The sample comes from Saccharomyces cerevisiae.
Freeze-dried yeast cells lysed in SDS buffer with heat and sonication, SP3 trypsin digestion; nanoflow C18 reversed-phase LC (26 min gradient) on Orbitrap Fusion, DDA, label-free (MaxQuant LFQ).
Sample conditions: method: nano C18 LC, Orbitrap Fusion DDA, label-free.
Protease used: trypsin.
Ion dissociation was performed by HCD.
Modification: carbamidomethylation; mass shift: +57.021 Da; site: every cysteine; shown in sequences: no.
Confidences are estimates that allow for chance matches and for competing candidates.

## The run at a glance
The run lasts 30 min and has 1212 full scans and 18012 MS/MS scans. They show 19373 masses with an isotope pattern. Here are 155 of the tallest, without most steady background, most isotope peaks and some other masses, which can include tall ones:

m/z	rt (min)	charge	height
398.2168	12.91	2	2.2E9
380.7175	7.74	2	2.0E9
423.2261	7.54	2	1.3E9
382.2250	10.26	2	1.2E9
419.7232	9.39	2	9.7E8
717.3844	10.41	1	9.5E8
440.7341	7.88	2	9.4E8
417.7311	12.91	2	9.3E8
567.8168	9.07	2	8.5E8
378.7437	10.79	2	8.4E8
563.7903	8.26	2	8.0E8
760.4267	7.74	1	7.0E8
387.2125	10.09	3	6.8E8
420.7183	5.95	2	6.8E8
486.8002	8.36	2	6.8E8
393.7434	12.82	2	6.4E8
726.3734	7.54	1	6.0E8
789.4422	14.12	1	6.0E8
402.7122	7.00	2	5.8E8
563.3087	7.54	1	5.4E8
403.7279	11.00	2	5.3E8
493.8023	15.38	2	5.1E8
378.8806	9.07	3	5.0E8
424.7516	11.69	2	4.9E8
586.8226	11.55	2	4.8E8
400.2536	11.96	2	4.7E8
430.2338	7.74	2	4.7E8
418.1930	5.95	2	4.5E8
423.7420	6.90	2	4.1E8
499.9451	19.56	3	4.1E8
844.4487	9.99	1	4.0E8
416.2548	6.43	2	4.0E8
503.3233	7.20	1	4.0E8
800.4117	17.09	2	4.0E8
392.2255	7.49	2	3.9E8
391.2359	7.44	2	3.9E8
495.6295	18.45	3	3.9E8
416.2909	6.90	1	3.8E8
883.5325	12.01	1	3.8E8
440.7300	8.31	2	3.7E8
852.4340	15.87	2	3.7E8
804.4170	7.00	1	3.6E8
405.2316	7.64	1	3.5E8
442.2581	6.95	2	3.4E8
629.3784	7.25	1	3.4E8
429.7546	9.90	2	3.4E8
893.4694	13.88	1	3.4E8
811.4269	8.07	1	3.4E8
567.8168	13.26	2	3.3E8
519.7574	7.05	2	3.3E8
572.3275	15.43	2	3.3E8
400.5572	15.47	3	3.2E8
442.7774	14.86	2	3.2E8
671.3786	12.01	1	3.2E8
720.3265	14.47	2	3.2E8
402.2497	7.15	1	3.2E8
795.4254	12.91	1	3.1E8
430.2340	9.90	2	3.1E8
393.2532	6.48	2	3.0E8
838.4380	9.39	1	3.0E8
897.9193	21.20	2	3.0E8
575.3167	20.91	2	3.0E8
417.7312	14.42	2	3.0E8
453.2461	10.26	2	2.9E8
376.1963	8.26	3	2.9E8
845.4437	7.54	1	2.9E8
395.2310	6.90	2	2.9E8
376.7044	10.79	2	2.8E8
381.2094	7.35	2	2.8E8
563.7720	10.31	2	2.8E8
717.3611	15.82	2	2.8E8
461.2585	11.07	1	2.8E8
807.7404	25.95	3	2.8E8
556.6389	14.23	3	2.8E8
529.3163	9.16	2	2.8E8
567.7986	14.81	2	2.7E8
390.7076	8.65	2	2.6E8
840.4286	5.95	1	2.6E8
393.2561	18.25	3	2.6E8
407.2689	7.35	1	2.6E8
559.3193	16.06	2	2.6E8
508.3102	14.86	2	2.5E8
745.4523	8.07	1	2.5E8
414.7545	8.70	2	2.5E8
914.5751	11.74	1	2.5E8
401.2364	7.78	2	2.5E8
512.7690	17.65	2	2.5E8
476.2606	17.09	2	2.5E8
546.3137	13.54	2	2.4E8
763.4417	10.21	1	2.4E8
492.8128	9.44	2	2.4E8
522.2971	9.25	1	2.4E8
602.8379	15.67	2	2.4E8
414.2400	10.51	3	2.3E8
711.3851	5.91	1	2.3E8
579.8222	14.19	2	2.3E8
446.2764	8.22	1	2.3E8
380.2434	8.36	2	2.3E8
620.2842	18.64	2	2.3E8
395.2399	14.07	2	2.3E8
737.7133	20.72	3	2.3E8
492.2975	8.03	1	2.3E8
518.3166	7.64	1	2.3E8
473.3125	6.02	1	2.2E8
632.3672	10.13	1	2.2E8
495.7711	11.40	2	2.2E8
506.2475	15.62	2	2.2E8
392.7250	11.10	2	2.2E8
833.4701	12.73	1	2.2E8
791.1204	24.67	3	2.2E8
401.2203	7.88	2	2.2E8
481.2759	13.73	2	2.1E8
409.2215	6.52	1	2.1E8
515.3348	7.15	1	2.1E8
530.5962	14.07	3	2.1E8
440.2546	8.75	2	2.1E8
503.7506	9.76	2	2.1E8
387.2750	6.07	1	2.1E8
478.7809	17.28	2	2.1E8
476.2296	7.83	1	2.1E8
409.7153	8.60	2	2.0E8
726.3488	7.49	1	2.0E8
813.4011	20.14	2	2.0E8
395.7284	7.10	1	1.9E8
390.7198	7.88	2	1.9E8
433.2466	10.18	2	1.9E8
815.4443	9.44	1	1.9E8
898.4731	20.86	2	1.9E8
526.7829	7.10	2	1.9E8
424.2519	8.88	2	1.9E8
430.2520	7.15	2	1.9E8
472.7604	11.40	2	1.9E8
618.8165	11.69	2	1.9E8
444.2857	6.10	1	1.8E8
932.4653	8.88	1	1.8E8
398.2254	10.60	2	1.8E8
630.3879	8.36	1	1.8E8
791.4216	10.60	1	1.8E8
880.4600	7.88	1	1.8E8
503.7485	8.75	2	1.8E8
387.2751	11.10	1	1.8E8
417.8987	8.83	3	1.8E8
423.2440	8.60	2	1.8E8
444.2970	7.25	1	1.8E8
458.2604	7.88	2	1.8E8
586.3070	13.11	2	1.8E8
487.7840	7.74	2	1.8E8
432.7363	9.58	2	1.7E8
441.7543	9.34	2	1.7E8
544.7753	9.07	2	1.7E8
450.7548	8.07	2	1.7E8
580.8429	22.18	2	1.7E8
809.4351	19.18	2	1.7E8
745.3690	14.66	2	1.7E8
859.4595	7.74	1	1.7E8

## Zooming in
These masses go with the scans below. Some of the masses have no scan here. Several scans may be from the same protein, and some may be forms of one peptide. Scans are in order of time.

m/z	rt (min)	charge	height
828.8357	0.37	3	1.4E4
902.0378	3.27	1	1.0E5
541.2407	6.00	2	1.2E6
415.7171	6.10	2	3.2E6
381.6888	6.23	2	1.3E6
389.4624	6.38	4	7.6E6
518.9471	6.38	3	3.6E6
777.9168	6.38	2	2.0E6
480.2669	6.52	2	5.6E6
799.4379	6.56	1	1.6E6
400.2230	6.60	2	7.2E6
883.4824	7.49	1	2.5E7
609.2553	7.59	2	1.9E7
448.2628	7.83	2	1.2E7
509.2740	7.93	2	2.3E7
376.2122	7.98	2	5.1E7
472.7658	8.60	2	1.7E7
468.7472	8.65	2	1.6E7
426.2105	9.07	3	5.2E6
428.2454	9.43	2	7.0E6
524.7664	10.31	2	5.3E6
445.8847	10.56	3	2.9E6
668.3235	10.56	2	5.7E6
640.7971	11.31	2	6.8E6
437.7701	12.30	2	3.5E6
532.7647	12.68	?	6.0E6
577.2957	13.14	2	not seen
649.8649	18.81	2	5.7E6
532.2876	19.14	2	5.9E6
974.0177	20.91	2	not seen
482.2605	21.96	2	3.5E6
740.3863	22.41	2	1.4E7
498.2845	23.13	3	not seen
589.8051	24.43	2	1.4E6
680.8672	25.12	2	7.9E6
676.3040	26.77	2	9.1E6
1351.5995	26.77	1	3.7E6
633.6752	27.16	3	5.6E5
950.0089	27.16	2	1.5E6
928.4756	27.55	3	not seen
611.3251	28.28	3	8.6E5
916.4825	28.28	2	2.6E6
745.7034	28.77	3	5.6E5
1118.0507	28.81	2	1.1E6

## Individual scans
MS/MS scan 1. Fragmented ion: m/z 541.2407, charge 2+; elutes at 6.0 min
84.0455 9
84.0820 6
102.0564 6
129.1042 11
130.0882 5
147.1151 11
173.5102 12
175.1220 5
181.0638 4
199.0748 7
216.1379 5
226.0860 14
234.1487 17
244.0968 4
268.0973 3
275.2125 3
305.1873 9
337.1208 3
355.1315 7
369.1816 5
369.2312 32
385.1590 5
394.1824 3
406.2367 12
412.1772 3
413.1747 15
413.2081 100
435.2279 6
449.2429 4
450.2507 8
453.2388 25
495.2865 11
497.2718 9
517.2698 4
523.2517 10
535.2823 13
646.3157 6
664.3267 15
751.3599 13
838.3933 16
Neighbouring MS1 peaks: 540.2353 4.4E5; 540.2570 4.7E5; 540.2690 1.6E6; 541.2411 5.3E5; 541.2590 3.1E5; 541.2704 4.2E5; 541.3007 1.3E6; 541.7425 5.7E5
ID: ENSSEETASK
Match confidence: near certain, 99%
From: Dihydrolipoyllysine-residue succinyltransferase component of 2-oxoglutarate dehydrogenase complex, mitochondrial (KGD2, P19262)
Annotated peaks: 84.05 -> E-H2O immonium, 84.08 -> K-NH3 immonium, 102.06 -> a1, 129.10 -> y1-H2O, 130.09 -> y1-NH3, 147.12 -> y1, 216.14 -> y2-H2O, 226.09 -> b2-H2O, 234.15 -> y2, 244.10 -> b2, 305.19 -> y3, 406.24 -> y4, 517.27 -> y5-H2O, 535.28 -> y5, 646.32 -> y6-H2O, 664.33 -> y6, 751.36 -> y7, 838.39 -> y8

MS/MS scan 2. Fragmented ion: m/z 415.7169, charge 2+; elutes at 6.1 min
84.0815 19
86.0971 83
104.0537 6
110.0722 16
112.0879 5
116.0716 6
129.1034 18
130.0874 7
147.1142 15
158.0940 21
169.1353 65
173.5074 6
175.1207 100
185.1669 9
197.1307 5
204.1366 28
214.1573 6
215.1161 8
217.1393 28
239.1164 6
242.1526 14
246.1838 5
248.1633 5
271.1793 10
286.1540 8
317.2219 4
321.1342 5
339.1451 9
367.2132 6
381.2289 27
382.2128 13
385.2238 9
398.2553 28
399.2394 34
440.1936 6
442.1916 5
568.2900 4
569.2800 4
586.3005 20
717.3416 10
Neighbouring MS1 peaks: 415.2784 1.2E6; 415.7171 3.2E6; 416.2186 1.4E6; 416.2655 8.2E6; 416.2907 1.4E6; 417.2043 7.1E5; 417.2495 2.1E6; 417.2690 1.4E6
ID: LMSNHTK
Match confidence: near certain, 99%
From: Mitochondrial GTP/GDP carrier protein 1 (GGC1, P38988)
Annotated peaks: 84.08 -> K-NH3 immonium, 86.10 -> L/I immonium, 104.05 -> M immonium, 110.07 -> H immonium, 129.10 -> y1-H2O, 130.09 -> y1-NH3, 147.11 -> y1, 217.14 -> a2, 248.16 -> y2, 321.13 -> internal SNH-H2O, 339.15 -> internal SNH, 367.21 -> y3-H2O, 385.22 -> y3, 440.19 -> internal SNHT, 568.29 -> y5-H2O, 586.30 -> y5, 717.34 -> y6

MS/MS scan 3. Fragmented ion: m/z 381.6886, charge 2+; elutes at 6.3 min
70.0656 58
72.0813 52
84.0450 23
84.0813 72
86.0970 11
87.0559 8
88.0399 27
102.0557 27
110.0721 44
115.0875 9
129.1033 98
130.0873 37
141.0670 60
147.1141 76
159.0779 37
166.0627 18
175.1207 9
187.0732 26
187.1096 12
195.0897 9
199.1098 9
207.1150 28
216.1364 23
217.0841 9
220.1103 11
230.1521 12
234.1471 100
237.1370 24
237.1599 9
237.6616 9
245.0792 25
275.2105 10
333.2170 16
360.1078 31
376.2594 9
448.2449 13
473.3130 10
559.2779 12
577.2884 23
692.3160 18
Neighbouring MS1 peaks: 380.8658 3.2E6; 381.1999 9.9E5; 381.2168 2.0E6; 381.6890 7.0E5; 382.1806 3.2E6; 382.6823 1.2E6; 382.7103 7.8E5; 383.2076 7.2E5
ID: GGADVESK
Match confidence: very likely, 90%
From: Cell wall mannoprotein PST1 (PST1, Q12355)
Annotated peaks: 72.08 -> V immonium, 84.05 -> E-H2O immonium, 84.08 -> K-NH3 immonium, 87.06 -> a2, 88.04 -> D immonium, 102.06 -> E immonium, 129.10 -> y1-H2O, 130.09 -> y1-NH3, 147.11 -> y1, 216.14 -> y2-H2O, 234.15 -> y2, 559.28 -> y5-H2O, 577.29 -> y5

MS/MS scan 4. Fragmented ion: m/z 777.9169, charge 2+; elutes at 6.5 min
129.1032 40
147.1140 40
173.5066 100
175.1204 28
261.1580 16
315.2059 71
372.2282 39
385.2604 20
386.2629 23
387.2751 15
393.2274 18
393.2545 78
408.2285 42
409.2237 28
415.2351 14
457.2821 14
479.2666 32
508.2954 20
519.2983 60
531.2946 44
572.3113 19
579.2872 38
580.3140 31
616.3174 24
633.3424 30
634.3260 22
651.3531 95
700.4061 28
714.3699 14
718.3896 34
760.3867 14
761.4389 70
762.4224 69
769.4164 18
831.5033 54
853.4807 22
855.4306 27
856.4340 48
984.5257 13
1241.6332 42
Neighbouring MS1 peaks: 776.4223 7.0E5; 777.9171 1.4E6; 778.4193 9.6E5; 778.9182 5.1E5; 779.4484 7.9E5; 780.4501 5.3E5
ID: KKDEAKPADDAAPAK
Match confidence: very likely, 90%
From: Elongation factor 1-gamma 2 (TEF4, P36008)
Annotated peaks: 129.10 -> y1-H2O, 147.11 -> y1, 315.21 -> y3, 372.23 -> b3, 457.28 -> y5, 572.31 -> b5, 700.41 -> b6, 855.43 -> y9

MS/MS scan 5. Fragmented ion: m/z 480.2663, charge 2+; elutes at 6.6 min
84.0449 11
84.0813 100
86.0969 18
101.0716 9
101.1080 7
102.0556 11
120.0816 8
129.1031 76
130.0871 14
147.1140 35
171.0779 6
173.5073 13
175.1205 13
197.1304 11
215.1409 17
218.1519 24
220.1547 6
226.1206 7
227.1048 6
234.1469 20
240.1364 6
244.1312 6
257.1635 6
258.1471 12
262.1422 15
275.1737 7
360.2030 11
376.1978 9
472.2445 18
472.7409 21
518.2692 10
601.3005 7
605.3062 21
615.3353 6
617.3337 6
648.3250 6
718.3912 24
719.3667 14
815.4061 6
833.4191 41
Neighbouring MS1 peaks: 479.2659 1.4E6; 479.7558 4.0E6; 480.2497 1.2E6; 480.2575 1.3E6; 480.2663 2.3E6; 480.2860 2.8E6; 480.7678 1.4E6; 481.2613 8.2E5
ID: KQDEALQK
Match confidence: likely, 70%
From: 6-phosphogluconolactonase 3 (SOL3, P38858), if the peptide is right
Annotated peaks: 84.04 -> E-H2O immonium, 84.08 -> K-NH3 immonium, 86.10 -> L/I immonium, 101.07 -> Q immonium, 101.11 -> a1, 102.06 -> E immonium, 129.10 -> y1-H2O, 130.09 -> y1-NH3, 147.11 -> y1, 240.14 -> b2-NH3, 257.16 -> b2, 258.15 -> y2-NH3, 275.17 -> y2

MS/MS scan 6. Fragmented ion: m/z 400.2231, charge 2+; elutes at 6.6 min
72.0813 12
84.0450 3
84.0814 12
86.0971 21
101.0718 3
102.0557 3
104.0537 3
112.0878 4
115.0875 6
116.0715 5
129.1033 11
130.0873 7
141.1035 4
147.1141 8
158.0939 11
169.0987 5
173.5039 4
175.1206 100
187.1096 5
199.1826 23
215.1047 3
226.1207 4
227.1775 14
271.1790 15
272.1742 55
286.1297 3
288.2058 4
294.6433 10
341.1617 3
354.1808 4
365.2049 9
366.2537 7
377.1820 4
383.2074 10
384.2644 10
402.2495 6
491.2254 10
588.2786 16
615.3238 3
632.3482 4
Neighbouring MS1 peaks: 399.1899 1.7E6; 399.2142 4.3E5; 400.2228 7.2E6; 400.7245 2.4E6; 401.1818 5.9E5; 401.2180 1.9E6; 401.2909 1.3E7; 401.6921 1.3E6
ID: APQQVEK
Match confidence: very likely, 85%
From: Adenylosuccinate lyase (ADE13, Q05911)
Annotated peaks: 72.08 -> V immonium, 84.05 -> E-H2O immonium, 84.08 -> K-NH3 immonium, 101.07 -> Q immonium, 102.06 -> E immonium, 129.10 -> y1-H2O, 130.09 -> y1-NH3, 141.10 -> a2, 147.11 -> y1, 169.10 -> b2

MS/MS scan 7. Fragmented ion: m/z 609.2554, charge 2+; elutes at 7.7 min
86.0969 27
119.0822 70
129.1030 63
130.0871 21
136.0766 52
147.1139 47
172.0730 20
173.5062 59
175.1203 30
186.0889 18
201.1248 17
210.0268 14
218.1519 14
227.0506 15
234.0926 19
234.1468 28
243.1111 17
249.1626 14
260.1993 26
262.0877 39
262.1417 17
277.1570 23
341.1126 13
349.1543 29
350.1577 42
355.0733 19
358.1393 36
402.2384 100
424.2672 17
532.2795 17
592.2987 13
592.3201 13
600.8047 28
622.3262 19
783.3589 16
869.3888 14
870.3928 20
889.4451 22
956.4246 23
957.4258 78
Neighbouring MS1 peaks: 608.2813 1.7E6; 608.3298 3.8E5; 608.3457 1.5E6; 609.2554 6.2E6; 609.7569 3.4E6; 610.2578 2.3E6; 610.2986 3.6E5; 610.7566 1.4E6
ID: TCSSCGYPSAK
Match confidence: near certain, 99%
From: Large ribosomal subunit protein eL37B (RPL37B, P51402)
Annotated peaks: 129.10 -> y1-H2O, 130.09 -> y1-NH3, 136.08 -> Y immonium, 147.11 -> y1, 201.12 -> y2-NH3, 218.15 -> y2, 234.09 -> a2, 262.09 -> b2, 402.24 -> y4, 622.33 -> y6, 869.39 -> y8, 956.42 -> y9

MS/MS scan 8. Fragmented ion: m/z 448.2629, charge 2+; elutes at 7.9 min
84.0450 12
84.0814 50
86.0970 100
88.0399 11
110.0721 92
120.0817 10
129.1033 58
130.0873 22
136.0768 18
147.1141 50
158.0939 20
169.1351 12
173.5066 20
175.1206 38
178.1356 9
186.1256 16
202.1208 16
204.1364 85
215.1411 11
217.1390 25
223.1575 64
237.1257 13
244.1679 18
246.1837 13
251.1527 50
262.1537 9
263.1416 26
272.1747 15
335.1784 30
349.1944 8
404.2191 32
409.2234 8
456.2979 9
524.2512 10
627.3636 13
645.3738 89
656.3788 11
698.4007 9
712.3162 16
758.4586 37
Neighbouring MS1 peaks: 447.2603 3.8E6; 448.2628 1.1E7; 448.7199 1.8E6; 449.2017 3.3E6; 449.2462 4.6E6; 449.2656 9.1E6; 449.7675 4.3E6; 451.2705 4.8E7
ID: HLSAAGAIR
Match confidence: near certain, 99%
From: NADPH--cytochrome P450 reductase (NCP1, P16603)
Annotated peaks: 86.10 -> L/I immonium, 110.07 -> H immonium, 158.09 -> y1-NH3, 175.12 -> y1, 223.16 -> a2, 251.15 -> b2, 409.22 -> b4, 627.36 -> y7-H2O, 645.37 -> y7, 758.46 -> y8

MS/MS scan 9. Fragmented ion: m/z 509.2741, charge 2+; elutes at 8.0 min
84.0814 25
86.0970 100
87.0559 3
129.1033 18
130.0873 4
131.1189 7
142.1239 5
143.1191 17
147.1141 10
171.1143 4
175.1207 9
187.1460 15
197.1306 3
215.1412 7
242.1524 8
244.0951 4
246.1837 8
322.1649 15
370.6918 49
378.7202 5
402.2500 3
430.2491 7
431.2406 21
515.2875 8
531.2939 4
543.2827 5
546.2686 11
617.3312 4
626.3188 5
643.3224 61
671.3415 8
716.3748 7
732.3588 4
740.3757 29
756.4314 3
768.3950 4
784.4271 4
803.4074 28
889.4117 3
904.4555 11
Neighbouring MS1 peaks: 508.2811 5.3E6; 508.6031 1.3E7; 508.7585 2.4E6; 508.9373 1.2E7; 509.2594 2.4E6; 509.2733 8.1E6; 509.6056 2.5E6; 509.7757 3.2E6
ID: ITSGQELNR
Match confidence: near certain, 99%
From: Mitochondrial GTP/GDP carrier protein 1 (GGC1, P38988)
Annotated peaks: 86.10 -> L/I immonium, 87.06 -> N immonium, 175.12 -> y1, 187.15 -> a2, 197.13 -> b2-H2O, 215.14 -> b2, 402.25 -> y3, 531.29 -> y4, 716.37 -> y6, 803.41 -> y7, 904.46 -> y8

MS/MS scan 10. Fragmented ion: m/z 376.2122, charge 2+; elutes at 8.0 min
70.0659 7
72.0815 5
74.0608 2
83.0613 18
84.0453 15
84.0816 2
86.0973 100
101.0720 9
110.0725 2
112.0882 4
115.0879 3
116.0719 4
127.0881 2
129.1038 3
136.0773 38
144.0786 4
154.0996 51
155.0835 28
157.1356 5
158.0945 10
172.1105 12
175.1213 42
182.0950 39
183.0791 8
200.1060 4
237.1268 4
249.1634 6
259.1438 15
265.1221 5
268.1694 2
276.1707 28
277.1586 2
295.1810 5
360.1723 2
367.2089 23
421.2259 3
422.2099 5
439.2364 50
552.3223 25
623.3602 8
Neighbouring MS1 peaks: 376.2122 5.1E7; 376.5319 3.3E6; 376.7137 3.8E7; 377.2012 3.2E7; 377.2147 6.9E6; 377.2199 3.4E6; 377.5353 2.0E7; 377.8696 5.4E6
ID: AGVTFTR
Match confidence: long shot, 35%
From: DNA topoisomerase 3 (TOP3, P13099), if the peptide is right
Annotated peaks: 72.08 -> V immonium, 74.06 -> T immonium, 101.07 -> a2, 112.09 -> R-NH3 immonium, 158.09 -> y1-NH3, 175.12 -> y1, 259.14 -> y2-NH3, 276.17 -> y2, 367.21 -> prec-H2O(2+), 623.36 -> y5

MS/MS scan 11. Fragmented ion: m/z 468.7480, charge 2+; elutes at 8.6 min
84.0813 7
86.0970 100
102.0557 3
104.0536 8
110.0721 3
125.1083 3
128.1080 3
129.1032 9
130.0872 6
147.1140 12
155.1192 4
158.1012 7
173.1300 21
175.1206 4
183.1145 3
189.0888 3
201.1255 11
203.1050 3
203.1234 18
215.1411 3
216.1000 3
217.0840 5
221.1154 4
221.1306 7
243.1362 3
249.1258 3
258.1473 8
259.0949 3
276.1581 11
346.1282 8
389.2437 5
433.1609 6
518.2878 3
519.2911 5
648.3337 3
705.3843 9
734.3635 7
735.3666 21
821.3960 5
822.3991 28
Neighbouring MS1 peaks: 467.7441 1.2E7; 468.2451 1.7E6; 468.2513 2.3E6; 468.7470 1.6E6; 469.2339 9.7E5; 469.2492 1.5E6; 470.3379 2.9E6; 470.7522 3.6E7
ID: STLATMNAK
Match confidence: toss-up, 40%
Close rivals: RSSSELEK as its M+1 isotope (long shot, 15%)
The fragments do not clearly separate these candidates.
From: tRNA-dihydrouridine(16/17) synthase [NAD(P)(+)] (DUS1, P53759), if the peptide is right
Annotated peaks under the best match: 84.08 -> K-NH3 immonium, 86.10 -> L/I immonium, 104.05 -> M immonium, 129.10 -> y1-H2O, 130.09 -> y1-NH3, 147.11 -> y1, 189.09 -> b2, 201.13 -> y2-NH3

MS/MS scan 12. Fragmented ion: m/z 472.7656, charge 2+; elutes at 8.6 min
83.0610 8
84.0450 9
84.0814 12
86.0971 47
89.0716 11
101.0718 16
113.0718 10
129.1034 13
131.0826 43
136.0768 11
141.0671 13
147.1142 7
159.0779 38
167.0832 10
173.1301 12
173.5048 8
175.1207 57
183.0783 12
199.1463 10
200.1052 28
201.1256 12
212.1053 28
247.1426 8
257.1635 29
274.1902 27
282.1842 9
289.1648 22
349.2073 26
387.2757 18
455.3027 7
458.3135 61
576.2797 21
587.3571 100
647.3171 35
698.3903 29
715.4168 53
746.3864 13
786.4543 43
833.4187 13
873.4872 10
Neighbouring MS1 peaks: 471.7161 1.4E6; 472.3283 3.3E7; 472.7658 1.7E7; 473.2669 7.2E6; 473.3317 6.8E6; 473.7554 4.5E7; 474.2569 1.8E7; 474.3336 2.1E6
ID: ASAQEAIVR
Match confidence: near certain, 99%
From: Adenylosuccinate lyase (ADE13, Q05911)
Annotated peaks: 84.05 -> E-H2O immonium, 86.10 -> L/I immonium, 101.07 -> Q immonium, 131.08 -> a2, 141.07 -> b2-H2O, 159.08 -> b2, 175.12 -> y1, 200.11 -> internal AQ, 212.11 -> b3-H2O, 257.16 -> y2-NH3, 274.19 -> y2, 349.21 -> y6-H2O(2+), 387.28 -> y3, 458.31 -> y4, 587.36 -> y5, 698.39 -> y6-NH3, 715.42 -> y6, 786.45 -> y7, 873.49 -> y8

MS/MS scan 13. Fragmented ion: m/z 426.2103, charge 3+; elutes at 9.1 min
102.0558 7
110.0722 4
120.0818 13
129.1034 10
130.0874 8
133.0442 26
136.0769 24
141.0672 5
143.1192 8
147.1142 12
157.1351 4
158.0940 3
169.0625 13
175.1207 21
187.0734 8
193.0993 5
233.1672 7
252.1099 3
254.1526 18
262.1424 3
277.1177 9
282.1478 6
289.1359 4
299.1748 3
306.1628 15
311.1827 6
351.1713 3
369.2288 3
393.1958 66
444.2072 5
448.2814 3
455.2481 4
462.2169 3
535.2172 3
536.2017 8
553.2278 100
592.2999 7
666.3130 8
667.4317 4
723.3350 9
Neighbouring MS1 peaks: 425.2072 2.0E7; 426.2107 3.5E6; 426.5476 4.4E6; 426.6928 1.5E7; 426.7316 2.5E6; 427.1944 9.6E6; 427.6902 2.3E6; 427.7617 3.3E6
ID: EGYENHVSTLK
Match confidence: long shot, 35%
From: Anthranilate synthase component 1 (TRP2, P00899), if the peptide is right
Annotated peaks: 102.06 -> a1, 110.07 -> H immonium, 129.10 -> y1-H2O, 130.09 -> y1-NH3, 136.08 -> Y immonium, 147.11 -> y1, 169.06 -> b2-H2O, 187.07 -> b2, 448.28 -> y4, 455.25 -> y8-H2O(2+)

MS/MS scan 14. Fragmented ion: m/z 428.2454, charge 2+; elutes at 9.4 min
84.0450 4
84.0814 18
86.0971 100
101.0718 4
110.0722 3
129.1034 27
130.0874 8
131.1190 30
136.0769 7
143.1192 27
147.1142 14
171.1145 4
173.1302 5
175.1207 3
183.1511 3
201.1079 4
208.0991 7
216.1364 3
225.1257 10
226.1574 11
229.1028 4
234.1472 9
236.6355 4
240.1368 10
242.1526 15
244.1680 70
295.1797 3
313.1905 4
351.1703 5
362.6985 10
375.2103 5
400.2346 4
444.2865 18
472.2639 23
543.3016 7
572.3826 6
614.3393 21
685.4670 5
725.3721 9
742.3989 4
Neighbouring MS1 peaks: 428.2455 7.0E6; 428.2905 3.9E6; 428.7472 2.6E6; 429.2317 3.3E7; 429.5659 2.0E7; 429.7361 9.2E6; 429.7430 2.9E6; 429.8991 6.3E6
ID: LQAAPMPK
Match confidence: near certain, 99%
From: Mitochondrial dicarboxylate transporter (DIC1, Q06143)
Annotated peaks: 84.05 -> Q-NH3 immonium, 84.08 -> K-NH3 immonium, 86.10 -> L/I immonium, 101.07 -> Q immonium, 129.10 -> y1-H2O, 130.09 -> y1-NH3, 147.11 -> y1, 201.11 -> internal PM-CO, 225.13 -> b2-NH3, 226.16 -> y2-H2O, 229.10 -> internal PM, 236.64 -> y4(2+), 240.14 -> internal AAP, 242.15 -> b2, 244.17 -> y2, 295.18 -> b3-H2O, 313.19 -> b3, 375.21 -> y3, 472.26 -> y4, 543.30 -> y5, 614.34 -> y6, 725.37 -> y7-NH3, 742.40 -> y7

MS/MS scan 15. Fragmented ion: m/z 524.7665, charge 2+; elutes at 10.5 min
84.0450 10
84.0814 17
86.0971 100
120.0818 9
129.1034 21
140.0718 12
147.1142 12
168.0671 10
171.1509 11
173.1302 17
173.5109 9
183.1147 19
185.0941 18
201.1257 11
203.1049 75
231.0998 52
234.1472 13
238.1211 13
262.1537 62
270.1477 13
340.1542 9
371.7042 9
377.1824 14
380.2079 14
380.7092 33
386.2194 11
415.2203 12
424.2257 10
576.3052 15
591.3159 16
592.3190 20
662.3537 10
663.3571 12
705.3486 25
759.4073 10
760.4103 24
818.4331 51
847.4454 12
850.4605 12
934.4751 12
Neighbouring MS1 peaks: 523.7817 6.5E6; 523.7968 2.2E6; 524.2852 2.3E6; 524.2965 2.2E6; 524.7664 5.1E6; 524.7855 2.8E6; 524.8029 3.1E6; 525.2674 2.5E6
ID: TELEDNLSK
Match confidence: near certain, 99%
From: Vacuolar transporter chaperone complex subunit 4 (VTC4, P47075)
Annotated peaks: 84.05 -> E-H2O immonium, 84.08 -> K-NH3 immonium, 86.10 -> L/I immonium, 129.10 -> y1-H2O, 147.11 -> y1, 173.13 -> internal LS-CO, 183.11 -> internal LS-H2O, 201.13 -> internal LS, 203.10 -> a2, 231.10 -> b2, 234.15 -> y2, 576.31 -> y5, 705.35 -> y6, 818.43 -> y7

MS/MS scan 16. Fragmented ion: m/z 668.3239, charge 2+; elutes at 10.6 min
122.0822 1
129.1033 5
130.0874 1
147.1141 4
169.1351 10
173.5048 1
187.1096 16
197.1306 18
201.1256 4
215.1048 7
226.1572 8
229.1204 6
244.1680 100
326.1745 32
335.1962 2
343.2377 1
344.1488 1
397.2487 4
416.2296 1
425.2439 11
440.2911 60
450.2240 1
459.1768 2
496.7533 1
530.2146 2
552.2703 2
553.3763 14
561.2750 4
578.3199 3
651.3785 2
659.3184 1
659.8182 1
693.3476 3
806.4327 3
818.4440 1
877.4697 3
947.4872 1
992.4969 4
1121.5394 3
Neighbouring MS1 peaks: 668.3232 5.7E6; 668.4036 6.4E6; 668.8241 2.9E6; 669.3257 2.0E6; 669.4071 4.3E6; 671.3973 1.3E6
ID: DVEDALDKDSTK
Match confidence: near certain, 99%
From: Fatty acid synthase subunit alpha (FAS2, P19097)
Annotated peaks: 129.10 -> y1-H2O, 130.09 -> y1-NH3, 147.11 -> y1, 187.11 -> a2, 215.10 -> b2, 335.20 -> y3, 344.15 -> b3, 450.22 -> y4, 459.18 -> b4, 496.75 -> y9(2+), 530.21 -> b5, 552.27 -> y10-H2O(2+), 561.28 -> y10(2+), 578.32 -> y5, 659.32 -> prec-H2O(2+), 659.82 -> prec-H2O(2+) isotope, 693.35 -> y6, 806.43 -> y7, 877.47 -> y8, 992.50 -> y9, 1121.54 -> y10

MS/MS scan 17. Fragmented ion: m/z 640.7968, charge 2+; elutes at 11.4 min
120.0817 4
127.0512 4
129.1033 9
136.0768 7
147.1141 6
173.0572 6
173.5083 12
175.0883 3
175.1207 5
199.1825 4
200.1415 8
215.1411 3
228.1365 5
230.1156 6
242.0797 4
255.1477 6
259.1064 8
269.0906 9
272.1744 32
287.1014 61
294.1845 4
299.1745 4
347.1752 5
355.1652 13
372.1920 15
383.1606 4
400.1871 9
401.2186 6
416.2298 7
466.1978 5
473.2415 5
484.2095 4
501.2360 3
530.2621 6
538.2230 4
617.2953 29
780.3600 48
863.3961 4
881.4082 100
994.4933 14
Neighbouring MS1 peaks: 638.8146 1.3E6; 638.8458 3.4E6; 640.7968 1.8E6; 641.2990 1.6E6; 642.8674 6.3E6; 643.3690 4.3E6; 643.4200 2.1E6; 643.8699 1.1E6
ID: N(+0.98)GNITYSEEPR
Match confidence: very likely, 95%
From: Fatty acid synthase subunit alpha (FAS2, P19097)
Annotated peaks: 136.08 -> Y immonium, 173.06 -> b2, 175.12 -> y1, 200.14 -> internal NI-CO, 215.14 -> internal IT, 228.14 -> internal NI, 255.15 -> y2-NH3, 259.11 -> a3, 269.09 -> b3-H2O, 272.17 -> y2, 287.10 -> b3, 372.19 -> a4, 383.16 -> b4-NH3, 400.19 -> b4, 401.22 -> y3, 473.24 -> a5, 484.21 -> b5-NH3, 501.24 -> b5, 530.26 -> y4, 617.30 -> y5, 780.36 -> y6, 863.40 -> y7-H2O, 881.41 -> y7, 994.49 -> y8

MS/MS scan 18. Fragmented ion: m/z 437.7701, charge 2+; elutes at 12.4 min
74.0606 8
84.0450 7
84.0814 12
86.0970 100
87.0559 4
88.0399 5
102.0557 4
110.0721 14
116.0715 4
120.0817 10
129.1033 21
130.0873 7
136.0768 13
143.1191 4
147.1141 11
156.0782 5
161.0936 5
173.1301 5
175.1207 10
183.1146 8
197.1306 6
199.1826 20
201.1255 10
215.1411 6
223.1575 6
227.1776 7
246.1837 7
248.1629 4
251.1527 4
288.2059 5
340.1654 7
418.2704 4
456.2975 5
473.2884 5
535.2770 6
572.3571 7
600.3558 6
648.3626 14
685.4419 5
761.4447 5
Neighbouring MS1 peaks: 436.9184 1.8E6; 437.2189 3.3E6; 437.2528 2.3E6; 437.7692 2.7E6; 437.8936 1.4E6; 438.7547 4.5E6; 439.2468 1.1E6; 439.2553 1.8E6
ID: ILLSSDVK
Match confidence: near certain, 99%
From: Target of rapamycin complex subunit LST8 (LST8, P41318)
Annotated peaks: 84.08 -> K-NH3 immonium, 86.10 -> L/I immonium, 88.04 -> D immonium, 129.10 -> y1-H2O, 130.09 -> y1-NH3, 147.11 -> y1, 173.13 -> internal LS-CO, 183.11 -> internal LS-H2O, 199.18 -> a2, 201.13 -> internal LS, 227.18 -> b2, 246.18 -> y2, 535.28 -> y5, 648.36 -> y6, 761.44 -> y7

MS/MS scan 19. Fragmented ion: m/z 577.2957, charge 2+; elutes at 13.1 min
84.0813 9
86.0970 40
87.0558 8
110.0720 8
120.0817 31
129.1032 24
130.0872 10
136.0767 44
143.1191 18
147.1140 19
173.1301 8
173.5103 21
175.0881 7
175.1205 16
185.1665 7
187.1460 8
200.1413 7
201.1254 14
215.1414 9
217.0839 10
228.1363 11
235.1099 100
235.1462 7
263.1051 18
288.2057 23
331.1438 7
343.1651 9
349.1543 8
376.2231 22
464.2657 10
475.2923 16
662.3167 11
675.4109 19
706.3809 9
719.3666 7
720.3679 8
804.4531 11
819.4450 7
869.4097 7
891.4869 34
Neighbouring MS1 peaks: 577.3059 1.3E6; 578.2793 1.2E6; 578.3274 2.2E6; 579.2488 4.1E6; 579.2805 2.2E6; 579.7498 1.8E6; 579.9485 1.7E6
ID: DFSETVVTQK
Match confidence: near certain, 99%
From: tRNA N6-adenosine threonylcarbamoyltransferase (KAE1, P36132)
Annotated peaks: 84.08 -> K-NH3 immonium, 120.08 -> F immonium, 129.10 -> y1-H2O, 130.09 -> y1-NH3, 147.11 -> y1, 173.13 -> internal TV-CO, 201.13 -> internal TV, 217.08 -> internal SE, 235.11 -> a2, 263.11 -> b2, 376.22 -> y3, 475.29 -> y4, 675.41 -> y6, 804.45 -> y7, 891.49 -> y8

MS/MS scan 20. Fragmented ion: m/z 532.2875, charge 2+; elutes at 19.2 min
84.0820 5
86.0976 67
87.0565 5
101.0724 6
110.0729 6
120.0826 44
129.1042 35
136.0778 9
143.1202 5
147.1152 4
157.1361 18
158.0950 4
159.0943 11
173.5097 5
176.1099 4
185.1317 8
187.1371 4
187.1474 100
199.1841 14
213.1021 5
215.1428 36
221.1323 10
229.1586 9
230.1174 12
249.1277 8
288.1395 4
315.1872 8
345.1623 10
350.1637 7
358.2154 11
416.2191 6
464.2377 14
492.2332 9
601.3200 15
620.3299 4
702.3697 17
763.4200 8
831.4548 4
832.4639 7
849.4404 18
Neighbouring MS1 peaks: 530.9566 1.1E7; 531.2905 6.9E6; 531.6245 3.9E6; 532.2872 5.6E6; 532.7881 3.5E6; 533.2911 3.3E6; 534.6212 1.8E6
ID: TLFTGWKPN
Match confidence: near certain, 99%
From: Mitochondrial dicarboxylate transporter (DIC1, Q06143)
Annotated peaks: 84.08 -> K-NH3 immonium, 86.10 -> L/I immonium, 87.06 -> N immonium, 120.08 -> F immonium, 159.09 -> W immonium, 187.15 -> a2, 215.14 -> b2, 221.13 -> internal FT-CO, 230.12 -> y2, 249.13 -> internal FT, 315.19 -> internal WK, 345.16 -> internal TGW, 358.22 -> y3, 416.22 -> y7-H2O(2+), 492.23 -> internal FTGW, 601.32 -> y5, 702.37 -> y6, 849.44 -> y7

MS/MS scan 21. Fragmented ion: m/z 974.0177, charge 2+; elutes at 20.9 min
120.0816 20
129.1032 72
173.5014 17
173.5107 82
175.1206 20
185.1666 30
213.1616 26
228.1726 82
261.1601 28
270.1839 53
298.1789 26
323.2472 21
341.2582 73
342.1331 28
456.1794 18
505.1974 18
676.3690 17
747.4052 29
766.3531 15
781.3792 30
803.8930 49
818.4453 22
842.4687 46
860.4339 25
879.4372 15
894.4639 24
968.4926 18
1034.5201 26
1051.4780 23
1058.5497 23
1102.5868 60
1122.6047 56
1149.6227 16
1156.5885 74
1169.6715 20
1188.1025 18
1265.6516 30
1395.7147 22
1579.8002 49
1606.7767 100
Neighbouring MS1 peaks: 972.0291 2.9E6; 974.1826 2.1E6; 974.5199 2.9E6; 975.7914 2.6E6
ID: VKIPEDYPYPEEILNK
Match confidence: very likely, 90%
From: Probable kynurenine--oxoglutarate transaminase BNA3 (BNA3, P47039)
Annotated peaks: 129.10 -> y1-H2O, 228.17 -> b2, 261.16 -> y2, 323.25 -> b3-H2O, 341.26 -> b3, 342.13 -> internal PED, 505.20 -> internal PEDY, 803.89 -> y13(2+), 842.47 -> y7, 860.43 -> y14(2+), 1102.59 -> y9, 1265.65 -> y10, 1606.78 -> y13

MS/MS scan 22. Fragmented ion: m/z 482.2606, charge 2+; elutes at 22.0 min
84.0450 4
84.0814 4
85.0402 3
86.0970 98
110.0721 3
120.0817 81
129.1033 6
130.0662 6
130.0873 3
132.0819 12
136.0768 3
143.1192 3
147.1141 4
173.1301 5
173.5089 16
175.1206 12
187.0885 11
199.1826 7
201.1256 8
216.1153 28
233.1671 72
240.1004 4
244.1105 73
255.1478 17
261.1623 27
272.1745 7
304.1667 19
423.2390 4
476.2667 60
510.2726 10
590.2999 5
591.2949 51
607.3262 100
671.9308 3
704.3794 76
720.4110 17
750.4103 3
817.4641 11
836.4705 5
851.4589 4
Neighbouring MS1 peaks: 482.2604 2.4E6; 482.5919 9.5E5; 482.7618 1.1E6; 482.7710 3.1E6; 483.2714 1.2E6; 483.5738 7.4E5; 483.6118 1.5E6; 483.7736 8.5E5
ID: GWLPSFTR
Match confidence: near certain, 99%
From: Mitochondrial dicarboxylate transporter (DIC1, Q06143)
Annotated peaks: 86.10 -> L/I immonium, 120.08 -> F immonium, 175.12 -> y1, 216.12 -> a2, 244.11 -> b2, 304.17 -> y5(2+), 423.24 -> y3, 510.27 -> y4, 590.30 -> y5-NH3, 607.33 -> y5, 720.41 -> y6

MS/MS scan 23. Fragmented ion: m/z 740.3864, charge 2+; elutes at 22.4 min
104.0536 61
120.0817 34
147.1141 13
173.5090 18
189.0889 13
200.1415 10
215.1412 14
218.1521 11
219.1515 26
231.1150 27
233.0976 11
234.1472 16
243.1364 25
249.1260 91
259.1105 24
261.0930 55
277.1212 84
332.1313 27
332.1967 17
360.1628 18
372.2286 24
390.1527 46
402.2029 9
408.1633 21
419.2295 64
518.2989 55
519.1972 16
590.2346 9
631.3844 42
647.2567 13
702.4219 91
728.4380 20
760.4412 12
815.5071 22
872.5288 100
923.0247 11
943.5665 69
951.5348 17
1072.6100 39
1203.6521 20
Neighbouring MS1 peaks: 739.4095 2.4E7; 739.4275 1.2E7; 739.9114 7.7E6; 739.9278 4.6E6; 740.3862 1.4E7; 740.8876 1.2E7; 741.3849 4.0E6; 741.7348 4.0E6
ID: EFMEAGIAIVSNAK
Match confidence: near certain, 99%
From: Aspartate-semialdehyde dehydrogenase (HOM2, P13663)
Annotated peaks: 104.05 -> M immonium, 120.08 -> F immonium, 147.11 -> y1, 200.14 -> y2-H2O, 218.15 -> y2, 233.10 -> internal ME-CO, 249.13 -> a2, 259.11 -> b2-H2O, 261.09 -> internal ME, 277.12 -> b2, 332.13 -> internal MEA, 332.20 -> y3, 390.15 -> b3-H2O, 402.20 -> y4-NH3, 408.16 -> b3, 419.23 -> y4, 518.30 -> y5, 519.20 -> b4-H2O, 590.23 -> b5-H2O, 631.38 -> y6, 647.26 -> b6-H2O, 702.42 -> y7, 815.51 -> y8, 872.53 -> y9, 943.57 -> y10, 1072.61 -> y11, 1203.65 -> y12

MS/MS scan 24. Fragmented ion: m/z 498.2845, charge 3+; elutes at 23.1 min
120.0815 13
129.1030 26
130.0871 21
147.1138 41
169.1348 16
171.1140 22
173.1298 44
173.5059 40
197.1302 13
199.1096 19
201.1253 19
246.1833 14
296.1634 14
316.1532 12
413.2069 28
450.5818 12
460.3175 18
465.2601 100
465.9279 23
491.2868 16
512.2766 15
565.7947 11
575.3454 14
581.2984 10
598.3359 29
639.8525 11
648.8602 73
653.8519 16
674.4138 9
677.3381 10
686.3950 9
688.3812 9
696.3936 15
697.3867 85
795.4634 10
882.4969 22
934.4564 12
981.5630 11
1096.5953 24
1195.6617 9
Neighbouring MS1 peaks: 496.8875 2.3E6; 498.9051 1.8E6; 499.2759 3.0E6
ID: SINLYELLSDVVK
Match confidence: very likely, 90%
From: Protein phosphatase regulatory subunit (SCY_0171, A6ZKQ1)
Annotated peaks: 129.10 -> y1-H2O, 130.09 -> y1-NH3, 147.11 -> y1, 173.13 -> y3(2+), 201.13 -> b2, 246.18 -> y2

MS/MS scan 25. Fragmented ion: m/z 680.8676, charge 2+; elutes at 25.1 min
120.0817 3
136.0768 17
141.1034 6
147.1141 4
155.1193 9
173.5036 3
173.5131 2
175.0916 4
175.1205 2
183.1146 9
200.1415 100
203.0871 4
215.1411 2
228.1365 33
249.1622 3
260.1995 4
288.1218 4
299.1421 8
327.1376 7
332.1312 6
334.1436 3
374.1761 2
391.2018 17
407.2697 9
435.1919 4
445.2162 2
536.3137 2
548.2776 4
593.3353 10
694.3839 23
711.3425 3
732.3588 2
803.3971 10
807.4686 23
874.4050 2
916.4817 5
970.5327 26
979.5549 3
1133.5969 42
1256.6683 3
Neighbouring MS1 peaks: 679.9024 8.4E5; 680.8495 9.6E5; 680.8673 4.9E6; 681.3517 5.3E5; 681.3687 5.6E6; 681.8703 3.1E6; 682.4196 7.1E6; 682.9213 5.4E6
ID: NIYYITGEFLK
Match confidence: likely, 75%
Annotated peaks: 120.08 -> F immonium, 136.08 -> Y immonium, 147.11 -> y1, 200.14 -> a2, 215.14 -> internal IT, 228.14 -> b2, 260.20 -> y2, 288.12 -> internal TGE, 299.14 -> internal YY-CO, 327.14 -> internal YY, 334.14 -> internal GEF, 374.18 -> b3-NH3, 391.20 -> b3, 407.27 -> y3, 435.19 -> internal TGEF, 536.31 -> y4, 593.34 -> y5, 694.38 -> y6, 807.47 -> y7, 970.53 -> y8, 1133.60 -> y9

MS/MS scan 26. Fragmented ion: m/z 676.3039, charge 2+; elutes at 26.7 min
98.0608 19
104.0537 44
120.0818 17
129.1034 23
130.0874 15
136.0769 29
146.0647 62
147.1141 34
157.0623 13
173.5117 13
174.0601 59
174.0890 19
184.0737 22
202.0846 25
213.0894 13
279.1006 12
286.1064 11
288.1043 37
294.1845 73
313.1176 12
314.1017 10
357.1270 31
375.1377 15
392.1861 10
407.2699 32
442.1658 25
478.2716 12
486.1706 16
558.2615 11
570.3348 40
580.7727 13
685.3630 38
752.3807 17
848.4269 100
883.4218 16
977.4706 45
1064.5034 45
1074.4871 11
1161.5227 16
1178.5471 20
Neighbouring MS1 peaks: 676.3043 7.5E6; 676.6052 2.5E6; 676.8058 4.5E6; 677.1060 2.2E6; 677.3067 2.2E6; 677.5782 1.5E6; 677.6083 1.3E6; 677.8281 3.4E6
ID: (+42.01)-MNSEYDYLFK
Match confidence: near certain, 99%
From: GTP-binding protein YPT1 (YPT1, P01123)
Annotated peaks: 104.05 -> M immonium, 120.08 -> F immonium, 129.10 -> y1-H2O, 130.09 -> y1-NH3, 136.08 -> Y immonium, 146.06 -> a1, 147.11 -> y1, 174.06 -> b1, 174.09 -> internal NS-CO, 184.07 -> internal NS-H2O, 202.08 -> internal NS, 279.10 -> internal YD, 288.10 -> b2, 294.18 -> y2, 357.13 -> b3-H2O, 375.14 -> b3, 392.19 -> internal DYL, 407.27 -> y3, 442.17 -> internal YDY, 486.17 -> b4-H2O, 570.33 -> y4, 580.77 -> y9-H2O(2+), 685.36 -> y5, 848.43 -> y6, 977.47 -> y7, 1064.50 -> y8, 1161.52 -> y9-NH3, 1178.55 -> y9

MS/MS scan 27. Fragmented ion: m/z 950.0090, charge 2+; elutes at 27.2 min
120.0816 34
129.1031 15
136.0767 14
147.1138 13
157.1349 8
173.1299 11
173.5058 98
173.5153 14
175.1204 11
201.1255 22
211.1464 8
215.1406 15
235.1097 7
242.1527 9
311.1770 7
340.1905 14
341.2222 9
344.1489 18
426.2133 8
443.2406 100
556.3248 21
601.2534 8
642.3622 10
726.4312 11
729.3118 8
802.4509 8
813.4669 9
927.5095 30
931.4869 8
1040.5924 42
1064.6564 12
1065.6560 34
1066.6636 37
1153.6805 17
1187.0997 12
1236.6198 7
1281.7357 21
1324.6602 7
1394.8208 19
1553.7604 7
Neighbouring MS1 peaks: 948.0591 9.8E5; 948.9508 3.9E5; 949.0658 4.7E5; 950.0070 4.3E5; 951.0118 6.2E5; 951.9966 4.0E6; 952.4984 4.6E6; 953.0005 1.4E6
ID: MMNGALQILNSGIIPGNR
Match confidence: near certain, 99%
From: Fatty acid synthase subunit alpha (FAS2, P19097)
Annotated peaks: 175.12 -> y1, 211.15 -> internal IP, 242.15 -> internal LQ, 341.22 -> internal ILN, 426.21 -> y4-NH3, 443.24 -> y4, 556.32 -> y5, 601.25 -> b6-NH3, 726.43 -> y7, 729.31 -> b7-NH3, 813.47 -> y8, 927.51 -> y9, 1040.59 -> y10, 1153.68 -> y11, 1281.74 -> y12, 1394.82 -> y13

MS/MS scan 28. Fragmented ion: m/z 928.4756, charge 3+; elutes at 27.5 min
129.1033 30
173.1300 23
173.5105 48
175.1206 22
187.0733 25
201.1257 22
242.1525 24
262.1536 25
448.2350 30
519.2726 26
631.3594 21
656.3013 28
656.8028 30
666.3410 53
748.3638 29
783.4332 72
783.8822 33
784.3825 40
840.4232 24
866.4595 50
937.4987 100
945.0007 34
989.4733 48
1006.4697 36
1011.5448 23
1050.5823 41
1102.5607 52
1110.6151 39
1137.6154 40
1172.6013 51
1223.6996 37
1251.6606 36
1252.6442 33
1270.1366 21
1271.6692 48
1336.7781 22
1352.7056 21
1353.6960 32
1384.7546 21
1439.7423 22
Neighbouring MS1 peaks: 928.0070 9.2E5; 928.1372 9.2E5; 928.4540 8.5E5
ID: DKASLNDDSLHDLAALLNEDSGIAQR as its M+2 isotope
Match confidence: very likely, 90%
From: Nucleolar protein 56 (NOP56, Q12460)
Annotated peaks: 175.12 -> y1, 631.36 -> y6, 656.30 -> b12(2+), 656.80 -> b12(2+) isotope, 748.36 -> b14(2+), 783.88 -> b15(2+), 784.38 -> b15(2+) isotope, 840.42 -> b16(2+), 989.47 -> y9, 1102.56 -> y10

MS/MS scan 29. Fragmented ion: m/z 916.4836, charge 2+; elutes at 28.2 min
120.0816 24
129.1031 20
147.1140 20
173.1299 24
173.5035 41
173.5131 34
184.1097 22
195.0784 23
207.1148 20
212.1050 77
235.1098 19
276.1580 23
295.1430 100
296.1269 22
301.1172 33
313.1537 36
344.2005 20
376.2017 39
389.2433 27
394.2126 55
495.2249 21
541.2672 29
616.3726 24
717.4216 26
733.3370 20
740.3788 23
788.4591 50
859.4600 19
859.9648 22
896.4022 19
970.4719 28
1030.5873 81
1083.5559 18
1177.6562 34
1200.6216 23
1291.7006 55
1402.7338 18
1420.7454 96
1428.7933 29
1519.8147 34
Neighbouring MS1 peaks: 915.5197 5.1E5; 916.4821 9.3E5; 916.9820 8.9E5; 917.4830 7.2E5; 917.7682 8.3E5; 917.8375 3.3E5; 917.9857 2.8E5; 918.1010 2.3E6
ID: NPTVENFIEATNLLEK
Match confidence: near certain, 99%
From: Mitochondrial import receptor subunit TOM70 (TOM70, P07213)
Annotated peaks: 120.08 -> F immonium, 129.10 -> y1-H2O, 147.11 -> y1, 184.11 -> a2, 195.08 -> b2-NH3, 212.11 -> b2, 276.16 -> y2, 295.14 -> b3-H2O, 296.13 -> b3-NH3, 313.15 -> b3, 389.24 -> y3, 394.21 -> b4-H2O, 541.27 -> b5, 616.37 -> y5, 717.42 -> y6, 788.46 -> y7, 859.46 -> y15(2+), 859.96 -> y15(2+) isotope, 1030.59 -> y9, 1177.66 -> y10, 1291.70 -> y11, 1402.73 -> y12-H2O, 1420.75 -> y12, 1519.81 -> y13

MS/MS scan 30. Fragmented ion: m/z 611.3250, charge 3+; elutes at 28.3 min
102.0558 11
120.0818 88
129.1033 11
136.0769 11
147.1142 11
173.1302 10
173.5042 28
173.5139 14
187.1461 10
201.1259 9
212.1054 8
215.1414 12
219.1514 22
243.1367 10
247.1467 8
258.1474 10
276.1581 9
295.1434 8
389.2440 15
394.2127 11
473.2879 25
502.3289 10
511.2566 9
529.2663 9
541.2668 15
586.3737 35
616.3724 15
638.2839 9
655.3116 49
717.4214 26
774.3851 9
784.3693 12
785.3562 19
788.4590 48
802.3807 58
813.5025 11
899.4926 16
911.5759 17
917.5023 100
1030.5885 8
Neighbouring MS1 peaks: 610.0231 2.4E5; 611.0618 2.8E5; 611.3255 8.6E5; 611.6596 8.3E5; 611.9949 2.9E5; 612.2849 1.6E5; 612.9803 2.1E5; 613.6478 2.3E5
Same neutral mass as scan 29, in a different charge state and at about the same time. The peaks in common include that scan's b5, y1, y2, y3, y5, y6, y7 and y9.
ID: NPTVENFIEATNLLEK
Match confidence: near certain, 98%
From: Mitochondrial import receptor subunit TOM70 (TOM70, P07213)
Annotated peaks: 102.06 -> E immonium, 120.08 -> F immonium, 129.10 -> y1-H2O, 147.11 -> y1, 173.13 -> internal TV-CO, 201.13 -> internal TV, 212.11 -> b2, 215.14 -> internal IE-CO, 243.14 -> internal IE, 258.15 -> y2-H2O, 276.16 -> y2, 295.14 -> b3-H2O, 389.24 -> y3, 394.21 -> b4-H2O, 502.33 -> y4, 541.27 -> b5, 616.37 -> y5, 638.28 -> b6-NH3, 655.31 -> b6, 717.42 -> y6, 774.39 -> a7, 784.37 -> b7-H2O, 785.36 -> b7-NH3, 788.46 -> y7, 802.38 -> b7, 899.49 -> y8-H2O, 917.50 -> y8, 1030.59 -> y9

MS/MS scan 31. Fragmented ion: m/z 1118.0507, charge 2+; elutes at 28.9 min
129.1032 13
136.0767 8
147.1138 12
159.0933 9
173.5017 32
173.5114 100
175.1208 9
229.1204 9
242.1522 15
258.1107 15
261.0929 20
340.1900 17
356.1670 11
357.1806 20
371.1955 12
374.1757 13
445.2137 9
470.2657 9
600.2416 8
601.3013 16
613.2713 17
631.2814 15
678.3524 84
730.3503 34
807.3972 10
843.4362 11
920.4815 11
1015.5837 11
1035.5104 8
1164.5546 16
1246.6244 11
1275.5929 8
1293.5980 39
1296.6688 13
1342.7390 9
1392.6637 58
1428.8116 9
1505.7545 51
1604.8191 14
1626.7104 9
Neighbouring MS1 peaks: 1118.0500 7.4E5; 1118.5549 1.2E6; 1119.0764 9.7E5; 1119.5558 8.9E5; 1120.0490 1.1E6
ID: EMIQEVIVEEDLEPFEASK
Match confidence: near certain, 99%
From: Fatty acid synthase subunit alpha (FAS2, P19097)
Annotated peaks: 129.10 -> y1-H2O, 147.11 -> y1, 229.12 -> internal EV, 242.15 -> internal IQ, 258.11 -> internal QE, 261.09 -> b2, 340.19 -> internal LEP, 356.17 -> b3-H2O, 357.18 -> internal QEV, 371.20 -> internal IQE, 374.18 -> b3, 445.21 -> internal PFEA, 470.27 -> internal IQEV, 613.27 -> b5-H2O, 631.28 -> b5, 678.35 -> y6, 730.35 -> b6, 807.40 -> y7, 843.44 -> b7, 920.48 -> y8, 1035.51 -> y9, 1164.55 -> y10, 1275.59 -> y11-H2O, 1293.60 -> y11, 1392.66 -> y12, 1505.75 -> y13, 1604.82 -> y14

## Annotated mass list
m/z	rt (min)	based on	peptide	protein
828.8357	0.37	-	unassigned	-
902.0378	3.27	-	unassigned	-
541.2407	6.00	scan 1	ENSSEETASK	KGD2
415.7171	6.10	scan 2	LMSNHTK	GGC1
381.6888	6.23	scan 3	GGADVESK	PST1
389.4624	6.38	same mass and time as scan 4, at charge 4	KKDEAKPADDAAPAK	TEF4
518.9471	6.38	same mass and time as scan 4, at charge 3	KKDEAKPADDAAPAK	TEF4
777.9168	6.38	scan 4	KKDEAKPADDAAPAK	TEF4
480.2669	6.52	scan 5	KQDEALQK (uncertain)	SOL3, if the peptide is right
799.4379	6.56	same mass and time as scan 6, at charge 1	APQQVEK	ADE13
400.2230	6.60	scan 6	APQQVEK	ADE13
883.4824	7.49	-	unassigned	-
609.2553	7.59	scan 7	TCSSCGYPSAK	RPL37B
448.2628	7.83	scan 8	HLSAAGAIR	NCP1
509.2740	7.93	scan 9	ITSGQELNR	GGC1
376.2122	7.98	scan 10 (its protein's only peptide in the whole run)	AGVTFTR (only a guess)	TOP3, if the peptide is right (rests on one peptide)
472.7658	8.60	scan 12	ASAQEAIVR	ADE13
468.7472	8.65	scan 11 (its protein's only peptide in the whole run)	STLATMNAK (only a guess)	DUS1, if the peptide is right (rests on one peptide)
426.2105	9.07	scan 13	EGYENHVSTLK (only a guess)	TRP2, if the peptide is right
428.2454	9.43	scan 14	LQAAPMPK	DIC1
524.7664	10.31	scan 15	TELEDNLSK	VTC4
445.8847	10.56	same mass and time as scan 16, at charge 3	DVEDALDKDSTK	FAS2
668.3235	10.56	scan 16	DVEDALDKDSTK	FAS2
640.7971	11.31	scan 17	N(+0.98)GNITYSEEPR	FAS2
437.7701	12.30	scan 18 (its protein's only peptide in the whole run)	ILLSSDVK	LST8 (rests on one peptide)
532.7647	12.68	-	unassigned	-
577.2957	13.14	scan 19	DFSETVVTQK	KAE1
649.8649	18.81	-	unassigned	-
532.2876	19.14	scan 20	TLFTGWKPN	DIC1
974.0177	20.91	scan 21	VKIPEDYPYPEEILNK	BNA3
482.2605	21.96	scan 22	GWLPSFTR	DIC1
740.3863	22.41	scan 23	EFMEAGIAIVSNAK	HOM2
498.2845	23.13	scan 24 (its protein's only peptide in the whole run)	SINLYELLSDVVK	Protein phosphatase regulatory subunit (A6ZKQ1) (rests on one peptide)
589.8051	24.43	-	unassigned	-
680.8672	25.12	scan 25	NIYYITGEFLK (uncertain)	-
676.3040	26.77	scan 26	(+42.01)-MNSEYDYLFK	YPT1
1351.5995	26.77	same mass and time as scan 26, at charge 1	(+42.01)-MNSEYDYLFK	YPT1
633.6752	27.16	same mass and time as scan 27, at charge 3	MMNGALQILNSGIIPGNR	FAS2
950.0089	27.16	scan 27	MMNGALQILNSGIIPGNR	FAS2
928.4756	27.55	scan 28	DKASLNDDSLHDLAALLNEDSGIAQR as its M+2 isotope	NOP56
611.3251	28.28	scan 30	NPTVENFIEATNLLEK	TOM70
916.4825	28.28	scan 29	NPTVENFIEATNLLEK	TOM70
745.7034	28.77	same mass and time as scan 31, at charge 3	EMIQEVIVEEDLEPFEASK	FAS2
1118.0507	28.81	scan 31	EMIQEVIVEEDLEPFEASK	FAS2

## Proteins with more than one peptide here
- Scans 2 and 9: 2 peptides of Mitochondrial GTP/GDP carrier protein 1 (GGC1, P38988). These scans cover residues 38-53 of its 300 residues.
- Scans 6 and 12: 2 peptides of Adenylosuccinate lyase (ADE13, Q05911). These scans cover residues 74-82 and 450-456 of its 482 residues.
- Scans 14, 20 and 22: 3 peptides of Mitochondrial dicarboxylate transporter (DIC1, Q06143). These scans cover residues 41-48, 166-174 and 264-271 of its 298 residues.
- Scans 16, 17, 27 and 31: 4 peptides of Fatty acid synthase subunit alpha (FAS2, P19097). These scans cover residues 506-516, 600-611, 1120-1138 and 1592-1609 of its 1887 residues.